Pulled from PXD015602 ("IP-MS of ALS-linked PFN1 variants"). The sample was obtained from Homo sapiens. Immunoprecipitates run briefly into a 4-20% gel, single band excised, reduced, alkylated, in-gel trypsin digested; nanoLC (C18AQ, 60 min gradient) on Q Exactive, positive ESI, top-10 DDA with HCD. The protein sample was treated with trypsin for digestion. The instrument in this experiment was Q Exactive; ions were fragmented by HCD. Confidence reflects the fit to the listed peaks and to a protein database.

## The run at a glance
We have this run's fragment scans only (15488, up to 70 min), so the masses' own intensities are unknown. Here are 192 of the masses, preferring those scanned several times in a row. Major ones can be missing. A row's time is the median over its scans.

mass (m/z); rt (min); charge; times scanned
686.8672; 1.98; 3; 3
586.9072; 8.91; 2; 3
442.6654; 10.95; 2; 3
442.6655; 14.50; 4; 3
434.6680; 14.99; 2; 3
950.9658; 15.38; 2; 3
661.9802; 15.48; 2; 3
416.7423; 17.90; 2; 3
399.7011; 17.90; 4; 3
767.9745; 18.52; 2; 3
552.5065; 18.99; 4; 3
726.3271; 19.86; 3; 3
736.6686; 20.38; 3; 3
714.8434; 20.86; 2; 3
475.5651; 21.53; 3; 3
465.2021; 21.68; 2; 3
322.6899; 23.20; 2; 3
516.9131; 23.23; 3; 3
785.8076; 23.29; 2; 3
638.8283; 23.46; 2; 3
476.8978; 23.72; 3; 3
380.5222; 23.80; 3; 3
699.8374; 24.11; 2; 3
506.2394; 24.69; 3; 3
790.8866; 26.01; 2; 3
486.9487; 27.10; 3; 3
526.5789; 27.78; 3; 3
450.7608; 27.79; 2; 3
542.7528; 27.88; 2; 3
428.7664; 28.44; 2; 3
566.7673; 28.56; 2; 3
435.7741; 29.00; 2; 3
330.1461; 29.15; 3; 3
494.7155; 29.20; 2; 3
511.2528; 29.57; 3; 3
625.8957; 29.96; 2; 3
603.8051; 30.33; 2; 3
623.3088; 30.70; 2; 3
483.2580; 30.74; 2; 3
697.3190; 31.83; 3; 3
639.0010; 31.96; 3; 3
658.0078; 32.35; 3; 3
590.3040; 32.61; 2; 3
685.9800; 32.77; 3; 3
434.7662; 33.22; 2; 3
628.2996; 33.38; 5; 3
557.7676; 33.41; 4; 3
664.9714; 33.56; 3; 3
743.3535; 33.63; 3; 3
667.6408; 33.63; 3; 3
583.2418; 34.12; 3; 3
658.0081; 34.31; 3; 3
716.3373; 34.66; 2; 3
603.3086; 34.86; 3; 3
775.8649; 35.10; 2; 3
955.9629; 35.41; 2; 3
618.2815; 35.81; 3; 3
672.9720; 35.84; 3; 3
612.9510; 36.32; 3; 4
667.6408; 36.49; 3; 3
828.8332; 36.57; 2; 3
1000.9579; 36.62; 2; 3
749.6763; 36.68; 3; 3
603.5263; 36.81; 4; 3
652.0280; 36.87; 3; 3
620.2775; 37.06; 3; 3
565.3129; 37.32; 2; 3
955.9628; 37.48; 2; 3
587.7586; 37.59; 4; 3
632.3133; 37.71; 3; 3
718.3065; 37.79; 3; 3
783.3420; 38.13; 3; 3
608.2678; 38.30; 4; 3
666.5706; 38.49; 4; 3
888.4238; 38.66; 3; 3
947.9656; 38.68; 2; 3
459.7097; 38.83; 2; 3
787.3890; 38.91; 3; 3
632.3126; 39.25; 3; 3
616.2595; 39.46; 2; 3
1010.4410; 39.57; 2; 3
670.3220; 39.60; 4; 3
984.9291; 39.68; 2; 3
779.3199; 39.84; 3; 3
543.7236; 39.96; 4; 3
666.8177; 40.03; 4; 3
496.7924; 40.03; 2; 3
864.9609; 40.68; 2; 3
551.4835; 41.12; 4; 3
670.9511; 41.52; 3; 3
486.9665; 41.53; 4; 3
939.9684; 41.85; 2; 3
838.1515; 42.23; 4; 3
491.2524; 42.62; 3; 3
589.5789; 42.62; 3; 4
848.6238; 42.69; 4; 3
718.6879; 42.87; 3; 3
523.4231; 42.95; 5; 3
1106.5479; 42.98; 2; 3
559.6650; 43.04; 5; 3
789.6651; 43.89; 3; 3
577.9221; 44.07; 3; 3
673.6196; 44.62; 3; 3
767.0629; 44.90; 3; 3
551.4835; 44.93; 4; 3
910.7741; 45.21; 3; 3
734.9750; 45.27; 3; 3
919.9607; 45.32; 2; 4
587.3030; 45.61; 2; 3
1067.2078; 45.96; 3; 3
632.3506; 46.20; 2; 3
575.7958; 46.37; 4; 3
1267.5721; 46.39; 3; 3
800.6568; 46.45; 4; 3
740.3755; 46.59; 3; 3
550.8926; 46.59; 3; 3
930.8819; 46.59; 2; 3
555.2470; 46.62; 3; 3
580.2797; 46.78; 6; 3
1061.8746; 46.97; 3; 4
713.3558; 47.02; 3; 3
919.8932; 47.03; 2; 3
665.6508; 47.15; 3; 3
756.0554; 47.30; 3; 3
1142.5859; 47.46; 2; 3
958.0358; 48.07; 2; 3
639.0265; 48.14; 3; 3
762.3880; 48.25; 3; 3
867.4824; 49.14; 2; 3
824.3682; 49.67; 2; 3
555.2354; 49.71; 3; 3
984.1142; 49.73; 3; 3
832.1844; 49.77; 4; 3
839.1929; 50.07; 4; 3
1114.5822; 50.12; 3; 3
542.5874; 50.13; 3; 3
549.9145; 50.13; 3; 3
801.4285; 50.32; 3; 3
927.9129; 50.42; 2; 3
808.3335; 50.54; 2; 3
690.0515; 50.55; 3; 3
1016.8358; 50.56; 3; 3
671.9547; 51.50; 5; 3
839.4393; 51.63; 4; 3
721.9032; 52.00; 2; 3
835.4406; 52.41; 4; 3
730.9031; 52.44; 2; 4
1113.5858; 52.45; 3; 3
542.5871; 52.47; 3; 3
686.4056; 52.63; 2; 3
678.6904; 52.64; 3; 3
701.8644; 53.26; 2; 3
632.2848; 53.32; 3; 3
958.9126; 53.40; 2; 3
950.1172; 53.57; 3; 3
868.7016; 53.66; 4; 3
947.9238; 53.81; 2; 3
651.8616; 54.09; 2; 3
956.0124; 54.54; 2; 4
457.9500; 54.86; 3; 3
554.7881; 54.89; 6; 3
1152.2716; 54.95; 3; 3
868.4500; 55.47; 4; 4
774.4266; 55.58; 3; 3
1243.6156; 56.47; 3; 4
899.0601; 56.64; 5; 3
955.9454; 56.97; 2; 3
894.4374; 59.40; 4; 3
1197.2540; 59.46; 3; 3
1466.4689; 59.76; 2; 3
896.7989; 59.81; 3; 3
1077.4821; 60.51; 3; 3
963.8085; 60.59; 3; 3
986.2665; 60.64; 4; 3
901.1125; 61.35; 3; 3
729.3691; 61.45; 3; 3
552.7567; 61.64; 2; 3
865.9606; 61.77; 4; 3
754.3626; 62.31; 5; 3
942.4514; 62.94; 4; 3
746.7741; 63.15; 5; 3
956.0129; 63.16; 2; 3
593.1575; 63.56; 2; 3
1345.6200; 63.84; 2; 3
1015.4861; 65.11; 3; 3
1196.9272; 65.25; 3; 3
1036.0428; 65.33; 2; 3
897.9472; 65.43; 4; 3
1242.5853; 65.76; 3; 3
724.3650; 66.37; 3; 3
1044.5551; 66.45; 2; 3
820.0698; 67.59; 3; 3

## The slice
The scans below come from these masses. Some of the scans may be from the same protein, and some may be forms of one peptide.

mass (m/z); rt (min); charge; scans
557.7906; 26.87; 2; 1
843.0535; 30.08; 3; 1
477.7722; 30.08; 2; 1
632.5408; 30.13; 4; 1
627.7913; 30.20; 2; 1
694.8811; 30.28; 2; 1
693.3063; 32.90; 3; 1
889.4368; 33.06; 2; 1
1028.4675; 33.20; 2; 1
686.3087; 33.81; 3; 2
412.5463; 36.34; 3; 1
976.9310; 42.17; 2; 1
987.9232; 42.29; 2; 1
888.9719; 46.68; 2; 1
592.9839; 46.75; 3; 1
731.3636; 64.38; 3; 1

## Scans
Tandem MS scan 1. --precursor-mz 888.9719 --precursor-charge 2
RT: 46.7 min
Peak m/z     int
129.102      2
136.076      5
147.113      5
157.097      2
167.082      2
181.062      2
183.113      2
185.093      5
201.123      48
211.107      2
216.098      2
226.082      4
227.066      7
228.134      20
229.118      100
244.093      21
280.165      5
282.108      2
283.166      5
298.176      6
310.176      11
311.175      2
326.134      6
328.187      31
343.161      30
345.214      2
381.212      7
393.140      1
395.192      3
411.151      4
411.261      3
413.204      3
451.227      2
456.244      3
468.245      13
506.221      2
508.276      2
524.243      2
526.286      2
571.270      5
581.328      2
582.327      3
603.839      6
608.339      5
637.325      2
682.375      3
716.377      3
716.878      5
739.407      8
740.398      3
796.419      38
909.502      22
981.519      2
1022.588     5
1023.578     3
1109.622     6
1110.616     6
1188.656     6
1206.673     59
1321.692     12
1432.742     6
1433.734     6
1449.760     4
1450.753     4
Fragment annotation: y1-H2O = 129.102; immonium Y = 136.076; y1 = 147.113; PS-CO internal = 157.097; PS-H2O internal = 167.082; PS internal = 185.093; a2 = 201.123; b2-H2O = 211.107; GGT internal = 216.098; VQ internal = 228.134; b2 = 229.118; QD internal = 244.093; PSL-H2O internal = 280.165; PSL internal = 298.176; y2 = 310.176; b3 = 328.187; VQD internal = 343.161; y3 = 381.212; PSLL internal = 411.261; DPSL internal = 413.204; b4 = 456.244; y4 = 468.245; b5 = 571.270; y5 = 581.328; y12^2+ = 603.839; y6 = 682.375; y14-H2O^2+ = 716.377; y8 = 796.419; y9 = 909.502; b9 = 981.519; y10 = 1022.588; y11 = 1109.622; y11 isotope = 1110.616; y12-H2O = 1188.656; y12 = 1206.673; y13 = 1321.692; y14-NH3 = 1432.742; y14-NH3 isotope = 1433.734; y14 = 1449.760; b15-NH3 = 1450.753
Sequences that fit: {"DLVQDPSLLGGTISAYK": "99%"}
From: Gephyrin (GPHN, Q9NQX3)

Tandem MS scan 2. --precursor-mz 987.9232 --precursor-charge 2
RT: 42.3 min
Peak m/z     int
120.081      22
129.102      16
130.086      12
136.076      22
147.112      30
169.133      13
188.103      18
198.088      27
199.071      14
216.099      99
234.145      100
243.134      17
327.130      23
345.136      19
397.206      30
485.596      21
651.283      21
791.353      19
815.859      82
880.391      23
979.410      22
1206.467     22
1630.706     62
Fragment annotation: immonium F = 120.081; y1-H2O = 129.102; y1-NH3 = 130.086; immonium Y = 136.076; y1 = 147.112; a2 = 188.103; b2-H2O = 198.088; b2-NH3 = 199.071; b2 = 216.099; y2 = 234.145; b3-H2O = 327.130; b3 = 345.136; y3 = 397.206; y14^2+ = 815.859; y15^2+ = 880.391; precursor-NH3^2+ = 979.410; y10 = 1206.467; y14 = 1630.706
Sequences that fit: {"NTEPVLDSDGSYFMYSK, carrying a sodium ion in place of a proton (+21.982 Da) at an undetermined site": "40%"}

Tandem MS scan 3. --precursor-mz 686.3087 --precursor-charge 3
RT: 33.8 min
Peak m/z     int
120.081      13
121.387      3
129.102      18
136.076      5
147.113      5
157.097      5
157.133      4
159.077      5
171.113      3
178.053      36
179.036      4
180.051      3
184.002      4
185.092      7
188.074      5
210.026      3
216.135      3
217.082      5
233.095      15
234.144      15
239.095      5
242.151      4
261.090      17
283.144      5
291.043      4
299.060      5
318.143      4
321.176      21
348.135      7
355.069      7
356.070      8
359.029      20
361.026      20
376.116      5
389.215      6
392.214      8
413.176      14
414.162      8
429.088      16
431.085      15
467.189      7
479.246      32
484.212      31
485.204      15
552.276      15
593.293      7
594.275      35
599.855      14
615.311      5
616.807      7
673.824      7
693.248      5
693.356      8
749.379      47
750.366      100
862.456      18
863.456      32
Fragment annotation: immonium F = 120.081; y1-H2O = 129.102; y1 = 147.113; GV internal = 157.097; SA internal = 159.077; IG internal = 171.113; PS internal = 185.092; y2-H2O = 216.135; DT internal = 217.082; a2 = 233.095; y2 = 234.144; AIG internal = 242.151; b2 = 261.090; y3 = 321.176; b3 = 376.116; y4 = 392.214; PSGGN internal = 413.176; y5 = 479.246; PSGGNA internal = 484.212; y6 = 594.275; y15^2+ = 673.824; b6-H2O = 693.248; y8 = 750.366; y9 = 863.456
Sequences that fit: {"MEDTSFPSGGNAIGVN(deam)SASSK": "70%", "MEDTSFPSGGN(deam)AIGVNSASSK": "25%"}
Localization is not certain.
From: Protein enabled homolog (ENAH, Q8N8S7)

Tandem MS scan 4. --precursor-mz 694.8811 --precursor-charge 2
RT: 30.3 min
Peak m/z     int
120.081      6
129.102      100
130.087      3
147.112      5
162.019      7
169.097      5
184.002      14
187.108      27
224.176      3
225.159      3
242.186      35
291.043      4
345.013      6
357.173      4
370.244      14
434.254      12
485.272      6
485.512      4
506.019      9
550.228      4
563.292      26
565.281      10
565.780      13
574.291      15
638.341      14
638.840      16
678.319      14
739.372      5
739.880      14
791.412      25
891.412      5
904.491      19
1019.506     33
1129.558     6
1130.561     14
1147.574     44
Fragment annotation: y1-H2O = 129.102; y1-NH3 = 130.087; y1 = 147.112; b2-H2O = 224.176; b2-NH3 = 225.159; b2 = 242.186; QDI internal = 357.173; b3 = 370.244; y3 = 434.254; b4 = 485.272; y4 = 563.292; y9-H2O^2+ = 565.281; y9-NH3^2+ = 565.780; y9^2+ = 574.291; y10^2+ = 638.341; y10^2+ isotope = 638.840; y5 = 678.319; y6 = 791.412; y7 = 904.491; y8 = 1019.506; y9-H2O = 1129.558; y9-NH3 = 1130.561; y9 = 1147.574
Sequences that fit: {"LKQDILDEMRK": "99%"}
From: Protein enabled homolog (ENAH, Q8N8S7)

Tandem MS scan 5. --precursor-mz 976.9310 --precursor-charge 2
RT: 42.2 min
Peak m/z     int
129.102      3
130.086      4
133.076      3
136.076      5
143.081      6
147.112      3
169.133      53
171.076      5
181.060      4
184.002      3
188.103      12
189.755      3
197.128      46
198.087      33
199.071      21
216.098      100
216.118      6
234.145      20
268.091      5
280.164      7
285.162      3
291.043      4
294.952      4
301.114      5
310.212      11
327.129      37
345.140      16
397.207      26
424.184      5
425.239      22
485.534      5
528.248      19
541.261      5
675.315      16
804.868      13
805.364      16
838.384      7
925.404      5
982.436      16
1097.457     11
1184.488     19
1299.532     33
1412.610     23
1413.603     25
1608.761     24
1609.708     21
Fragment annotation: y1-H2O = 129.102; y1-NH3 = 130.086; immonium Y = 136.076; y1 = 147.112; PV-CO internal = 169.133; a2 = 188.103; PV internal = 197.128; b2-H2O = 198.087; b2-NH3 = 199.071; b2 = 216.098; y2 = 234.145; PVL internal = 310.212; b3-H2O = 327.129; b3 = 345.140; y3 = 397.207; b4-H2O = 424.184; PVLD internal = 425.239; y4 = 528.248; b5 = 541.261; y5 = 675.315; y14^2+ = 804.868; y14^2+ isotope = 805.364; y6 = 838.384; y7 = 925.404; y8 = 982.436; y9 = 1097.457; y10 = 1184.488; y11 = 1299.532; y12 = 1412.610; y12 isotope = 1413.603
Sequences that fit: {"NTEPVLDSDGSYFMYSK": "99%"}

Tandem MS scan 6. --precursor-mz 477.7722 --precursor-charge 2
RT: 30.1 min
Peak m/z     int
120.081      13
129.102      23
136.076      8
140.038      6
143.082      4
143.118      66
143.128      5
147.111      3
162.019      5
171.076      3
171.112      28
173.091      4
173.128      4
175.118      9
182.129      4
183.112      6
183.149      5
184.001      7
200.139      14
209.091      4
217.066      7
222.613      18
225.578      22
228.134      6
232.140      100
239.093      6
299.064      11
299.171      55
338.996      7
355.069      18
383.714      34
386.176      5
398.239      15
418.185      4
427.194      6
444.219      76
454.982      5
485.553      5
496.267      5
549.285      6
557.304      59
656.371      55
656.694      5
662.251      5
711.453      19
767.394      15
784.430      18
Fragment annotation: a2 = 143.118; b2 = 171.112; y1 = 175.118; QV-CO internal = 200.139; y4^2+ = 222.613; QV internal = 228.134; y2 = 232.140; b3 = 299.171; y7-H2O^2+ = 383.714; b4 = 398.239; y4-NH3 = 427.194; y4 = 444.219; y5 = 557.304; y6 = 656.371; y7 = 784.430
Sequences that fit: {"GIQVLPDGR": "99%"}
From: CCR4-NOT transcription complex subunit 2 (CNOT2, Q9NZN8)

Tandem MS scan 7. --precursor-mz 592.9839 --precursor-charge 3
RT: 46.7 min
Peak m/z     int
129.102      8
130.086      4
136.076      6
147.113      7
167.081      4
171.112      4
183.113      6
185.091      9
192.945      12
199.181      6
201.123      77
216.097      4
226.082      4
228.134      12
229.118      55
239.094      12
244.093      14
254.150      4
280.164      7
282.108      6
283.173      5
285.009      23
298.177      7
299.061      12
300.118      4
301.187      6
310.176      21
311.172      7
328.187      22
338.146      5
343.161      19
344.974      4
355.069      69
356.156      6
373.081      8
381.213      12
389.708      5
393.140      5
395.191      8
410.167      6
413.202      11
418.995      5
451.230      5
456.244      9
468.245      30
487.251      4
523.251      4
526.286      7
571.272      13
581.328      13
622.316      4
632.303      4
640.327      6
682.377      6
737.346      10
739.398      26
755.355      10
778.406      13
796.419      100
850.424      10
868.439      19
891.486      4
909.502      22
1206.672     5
The same neutral mass as scan 1, at another charge and at about the same time. Recurring here: that scan's y2, y3, y4, y5, y6, y8, y9 and y12.
Fragment annotation: y1-H2O = 129.102; y1-NH3 = 130.086; immonium Y = 136.076; y1 = 147.113; PS-H2O internal = 167.081; LG internal = 171.112; PS internal = 185.091; a2 = 201.123; GGT internal = 216.097; VQ internal = 228.134; b2 = 229.118; QD internal = 244.093; PSL-H2O internal = 280.164; DPS-H2O internal = 282.108; PSL internal = 298.177; DPS internal = 300.118; y2 = 310.176; b3 = 328.187; VQD internal = 343.161; y3 = 381.213; y8-H2O^2+ = 389.708; DPSL internal = 413.202; b4 = 456.244; y4 = 468.245; b5 = 571.272; y5 = 581.328; y6 = 682.377; b7-H2O = 737.346; y7 = 739.398; b7 = 755.355; y8-H2O = 778.406; y8 = 796.419; b8-H2O = 850.424; b8 = 868.439; y9-H2O = 891.486; y9 = 909.502; y12 = 1206.672
Sequences that fit: {"DLVQDPSLLGGTISAYK": "99%"}
From: Gephyrin (GPHN, Q9NQX3)

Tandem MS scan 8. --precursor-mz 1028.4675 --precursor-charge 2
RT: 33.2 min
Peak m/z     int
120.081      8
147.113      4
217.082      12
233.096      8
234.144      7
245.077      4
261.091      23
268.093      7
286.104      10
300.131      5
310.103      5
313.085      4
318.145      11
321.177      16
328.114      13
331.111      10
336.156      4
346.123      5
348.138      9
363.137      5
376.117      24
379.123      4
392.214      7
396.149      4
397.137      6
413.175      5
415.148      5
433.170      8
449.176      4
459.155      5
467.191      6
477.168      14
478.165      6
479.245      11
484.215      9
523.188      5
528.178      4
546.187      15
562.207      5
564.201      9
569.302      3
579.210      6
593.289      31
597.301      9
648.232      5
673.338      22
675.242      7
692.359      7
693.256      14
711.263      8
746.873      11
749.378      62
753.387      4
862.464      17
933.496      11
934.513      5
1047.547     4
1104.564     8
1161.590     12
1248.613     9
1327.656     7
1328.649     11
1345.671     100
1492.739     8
Fragment annotation: immonium F = 120.081; y1 = 147.113; DT internal = 217.082; a2 = 233.096; y2 = 234.144; ED internal = 245.077; b2 = 261.091; GGNA internal = 300.131; TSF-H2O internal = 318.145; y3 = 321.177; EDT-H2O internal = 328.114; TSF internal = 336.156; EDT internal = 346.123; b3 = 376.117; y4 = 392.214; PSGGN internal = 413.175; b4-H2O = 459.155; b4 = 477.168; y5 = 479.245; PSGGNA internal = 484.215; b5-H2O = 546.187; b5 = 564.201; y6 = 593.289; y15^2+ = 673.338; y7 = 692.359; b6-H2O = 693.256; b6 = 711.263; y16^2+ = 746.873; y8 = 749.378; y9 = 862.464; y10 = 933.496; y11 = 1047.547; y12 = 1104.564; y13 = 1161.590; y14 = 1248.613; y15-H2O = 1327.656; y15-NH3 = 1328.649; y15 = 1345.671; y16 = 1492.739
Sequences that fit: {"MEDTSFPSGGNAIGVNSASSK": "99%"}
From: Protein enabled homolog (ENAH, Q8N8S7)

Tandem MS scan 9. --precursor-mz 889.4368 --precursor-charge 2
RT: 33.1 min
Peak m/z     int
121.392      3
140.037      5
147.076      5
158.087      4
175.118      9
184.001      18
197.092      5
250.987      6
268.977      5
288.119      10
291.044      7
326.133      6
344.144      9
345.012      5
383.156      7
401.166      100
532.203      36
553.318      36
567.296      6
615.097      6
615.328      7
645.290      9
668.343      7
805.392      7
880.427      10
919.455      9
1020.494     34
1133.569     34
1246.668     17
Fragment annotation: y1 = 175.118; b2-H2O = 197.092; TEG internal = 288.119; b3-H2O = 326.133; b3 = 344.144; b4-H2O = 383.156; b4 = 401.166; b5 = 532.203; y4 = 553.318; y9^2+ = 567.296; y10-NH3^2+ = 615.328; b6 = 645.290; y5 = 668.343; y6 = 805.392; precursor-H2O^2+ = 880.427; y7 = 919.455; y8 = 1020.494; y9 = 1133.569; y10 = 1246.668
Sequences that fit: {"(ac)-ATEGMILTNHDHQIR": "99%"}
From: Gephyrin (GPHN, Q9NQX3)

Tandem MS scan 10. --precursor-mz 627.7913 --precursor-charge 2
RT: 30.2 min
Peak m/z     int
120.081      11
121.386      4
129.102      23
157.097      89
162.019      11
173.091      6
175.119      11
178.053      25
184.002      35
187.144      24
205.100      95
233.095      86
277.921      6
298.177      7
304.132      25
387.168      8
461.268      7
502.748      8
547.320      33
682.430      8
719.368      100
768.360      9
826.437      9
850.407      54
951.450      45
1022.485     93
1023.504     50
Fragment annotation: AT internal = 173.091; y1 = 175.119; a2 = 205.100; b2 = 233.095; b3 = 304.132; b4-H2O = 387.168; y10-H2O^2+ = 502.748; y5 = 547.320; y7 = 719.368; y8 = 850.407; y9 = 951.450; y10 = 1022.485
Sequences that fit: {"TMATMGDTLASR": "99%"}
From: Protein transport protein Sec16A (SEC16A, O15027)

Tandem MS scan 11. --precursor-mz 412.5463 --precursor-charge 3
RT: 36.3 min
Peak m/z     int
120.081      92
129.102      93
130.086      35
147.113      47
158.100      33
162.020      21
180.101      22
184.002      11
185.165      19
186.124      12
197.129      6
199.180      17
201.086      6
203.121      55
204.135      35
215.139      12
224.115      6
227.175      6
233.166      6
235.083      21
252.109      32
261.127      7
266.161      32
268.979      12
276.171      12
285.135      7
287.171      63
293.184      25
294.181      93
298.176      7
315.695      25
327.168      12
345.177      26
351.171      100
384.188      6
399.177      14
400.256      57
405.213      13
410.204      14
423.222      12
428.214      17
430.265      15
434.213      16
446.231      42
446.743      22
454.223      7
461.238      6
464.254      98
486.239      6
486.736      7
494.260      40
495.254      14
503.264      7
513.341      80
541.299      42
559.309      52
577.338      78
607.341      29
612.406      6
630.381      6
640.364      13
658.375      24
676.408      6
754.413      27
Fragment annotation: immonium F = 120.081; y1-H2O = 129.102; y1-NH3 = 130.086; y1 = 147.113; a2 = 203.121; y2-H2O = 276.171; y2 = 294.181; NHF internal = 399.177; y3-H2O = 405.213; y3 = 423.222; FIAE internal = 461.238; y4 = 494.260; y8^2+ = 503.264; y5 = 607.341; y6 = 754.413
Sequences that fit: {"MVNHFIAEFK": "99%"}
From: Heat shock cognate 71 kDa protein (HSPA8, P11142)

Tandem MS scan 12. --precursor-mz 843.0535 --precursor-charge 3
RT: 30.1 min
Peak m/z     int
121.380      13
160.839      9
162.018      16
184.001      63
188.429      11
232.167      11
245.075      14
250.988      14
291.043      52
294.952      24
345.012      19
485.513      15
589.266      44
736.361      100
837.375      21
Fragment annotation: b2 = 245.075; b11^2+ = 589.266; y6 = 736.361; precursor-NH3^3+ = 837.375
Sequences that fit: {"DEVSHLQSGSHLANNSDPESTFR": "60%"}
From: Protein transport protein Sec16A (SEC16A, O15027), if the peptide is right

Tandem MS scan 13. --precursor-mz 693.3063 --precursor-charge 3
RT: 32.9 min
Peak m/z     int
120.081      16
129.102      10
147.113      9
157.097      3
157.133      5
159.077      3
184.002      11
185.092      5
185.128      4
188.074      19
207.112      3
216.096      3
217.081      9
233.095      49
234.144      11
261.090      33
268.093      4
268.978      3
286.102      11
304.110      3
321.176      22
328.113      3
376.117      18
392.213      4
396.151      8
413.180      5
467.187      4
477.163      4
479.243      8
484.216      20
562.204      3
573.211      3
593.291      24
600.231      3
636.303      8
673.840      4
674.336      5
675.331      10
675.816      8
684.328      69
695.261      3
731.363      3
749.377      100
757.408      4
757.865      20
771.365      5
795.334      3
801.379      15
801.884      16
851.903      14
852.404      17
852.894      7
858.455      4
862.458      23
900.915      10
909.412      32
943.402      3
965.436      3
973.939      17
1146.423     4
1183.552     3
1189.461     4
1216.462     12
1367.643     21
Fragment annotation: none
Sequences that fit: unidentified

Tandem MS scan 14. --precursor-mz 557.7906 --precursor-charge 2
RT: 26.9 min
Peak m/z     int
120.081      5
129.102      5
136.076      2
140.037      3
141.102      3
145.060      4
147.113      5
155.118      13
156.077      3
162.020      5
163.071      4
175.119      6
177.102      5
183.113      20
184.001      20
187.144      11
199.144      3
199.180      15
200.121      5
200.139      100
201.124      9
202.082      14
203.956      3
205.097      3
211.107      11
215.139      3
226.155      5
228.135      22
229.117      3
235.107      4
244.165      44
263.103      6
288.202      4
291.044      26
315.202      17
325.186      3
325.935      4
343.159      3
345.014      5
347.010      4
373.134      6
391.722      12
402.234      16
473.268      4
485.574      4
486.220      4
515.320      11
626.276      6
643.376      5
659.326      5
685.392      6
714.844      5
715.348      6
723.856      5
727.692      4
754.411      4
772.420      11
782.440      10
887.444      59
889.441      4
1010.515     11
Fragment annotation: y1-H2O = 129.102; y1 = 147.113; LS-H2O internal = 183.113; a2 = 200.139; LS internal = 201.124; b2-NH3 = 211.107; y2-H2O = 226.155; b2 = 228.135; LD internal = 229.117; y2 = 244.165; y3 = 315.202; b3 = 343.159; DEQ internal = 373.134; y4 = 402.234; LDEQ internal = 486.220; y5 = 515.320; y6 = 643.376; y7-H2O = 754.411; y7 = 772.420; y8 = 887.444
Sequences that fit: {"NLDEQLSAPK": "99%"}
From: CCR4-NOT transcription complex subunit 1 (CNOT1, A5YKK6)

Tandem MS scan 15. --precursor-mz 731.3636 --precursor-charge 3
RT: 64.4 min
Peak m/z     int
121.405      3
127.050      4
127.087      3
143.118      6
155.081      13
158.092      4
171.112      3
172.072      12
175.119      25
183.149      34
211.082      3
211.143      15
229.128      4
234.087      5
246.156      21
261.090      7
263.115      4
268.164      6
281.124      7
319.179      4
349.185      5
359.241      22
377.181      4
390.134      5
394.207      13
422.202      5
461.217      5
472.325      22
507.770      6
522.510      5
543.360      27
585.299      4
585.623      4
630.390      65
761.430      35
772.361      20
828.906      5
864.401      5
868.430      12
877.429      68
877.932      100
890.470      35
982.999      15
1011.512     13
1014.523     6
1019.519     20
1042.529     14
Fragment annotation: none
Sequences that fit: not identified

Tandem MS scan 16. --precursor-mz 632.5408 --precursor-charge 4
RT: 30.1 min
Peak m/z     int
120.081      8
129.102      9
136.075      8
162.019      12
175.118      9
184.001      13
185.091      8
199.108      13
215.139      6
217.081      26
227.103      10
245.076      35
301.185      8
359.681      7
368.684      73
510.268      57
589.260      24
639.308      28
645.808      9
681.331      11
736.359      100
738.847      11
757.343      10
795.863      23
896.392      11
Fragment annotation: immonium F = 120.081; y1 = 175.118; PE-CO internal = 199.108; a2 = 217.081; PE internal = 227.103; b2 = 245.076; y6-H2O^2+ = 359.681; y6^2+ = 368.684; y4 = 510.268; b11^2+ = 589.260; y5 = 639.308; b12^2+ = 645.808; y6 = 736.359; b17^2+ = 896.392
Sequences that fit: {"DEVSHLQSGSHLANNSDPESTFR": "90%"}
From: Protein transport protein Sec16A (SEC16A, O15027)

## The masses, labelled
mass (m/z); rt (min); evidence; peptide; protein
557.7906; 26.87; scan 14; NLDEQLSAPK; CNOT1
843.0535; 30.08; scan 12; DEVSHLQSGSHLANNSDPESTFR (uncertain); SEC16A, if the peptide is right
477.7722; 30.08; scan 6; GIQVLPDGR; CNOT2
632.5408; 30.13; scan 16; DEVSHLQSGSHLANNSDPESTFR; SEC16A
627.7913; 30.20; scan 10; TMATMGDTLASR; SEC16A
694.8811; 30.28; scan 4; LKQDILDEMRK; ENAH
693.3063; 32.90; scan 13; unlabelled; -
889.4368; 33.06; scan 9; (ac)-ATEGMILTNHDHQIR; GPHN
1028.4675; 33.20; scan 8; MEDTSFPSGGNAIGVNSASSK; ENAH
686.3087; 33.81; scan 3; MEDTSFPSGGNAIGVN(deam)SASSK (site uncertain); ENAH
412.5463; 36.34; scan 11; MVNHFIAEFK; HSPA8
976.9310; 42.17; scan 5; NTEPVLDSDGSYFMYSK; -
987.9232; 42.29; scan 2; NTEPVLDSDGSYFMYSK and a sodium ion in place of a proton (+21.982 Da), position not fixed by the fragments (only a guess); -
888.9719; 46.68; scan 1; DLVQDPSLLGGTISAYK; GPHN
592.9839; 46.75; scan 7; DLVQDPSLLGGTISAYK; GPHN
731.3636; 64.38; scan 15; unlabelled; -

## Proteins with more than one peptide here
- Scans 1, 7 and 9: 2 peptides of Gephyrin (GPHN, Q9NQX3). These scans cover residues 2-16 and 41-57 of its 736 residues.
- Scans 3, 4 and 8: 2 peptides of Protein enabled homolog (ENAH, Q8N8S7). These scans cover residues 407-427 and 558-568 of its 591 residues.
- Scans 10 and 16: 2 peptides of Protein transport protein Sec16A (SEC16A, O15027). These scans cover residues 281-303 and 1722-1733 of its 2357 residues. Scan 12 may belong here too.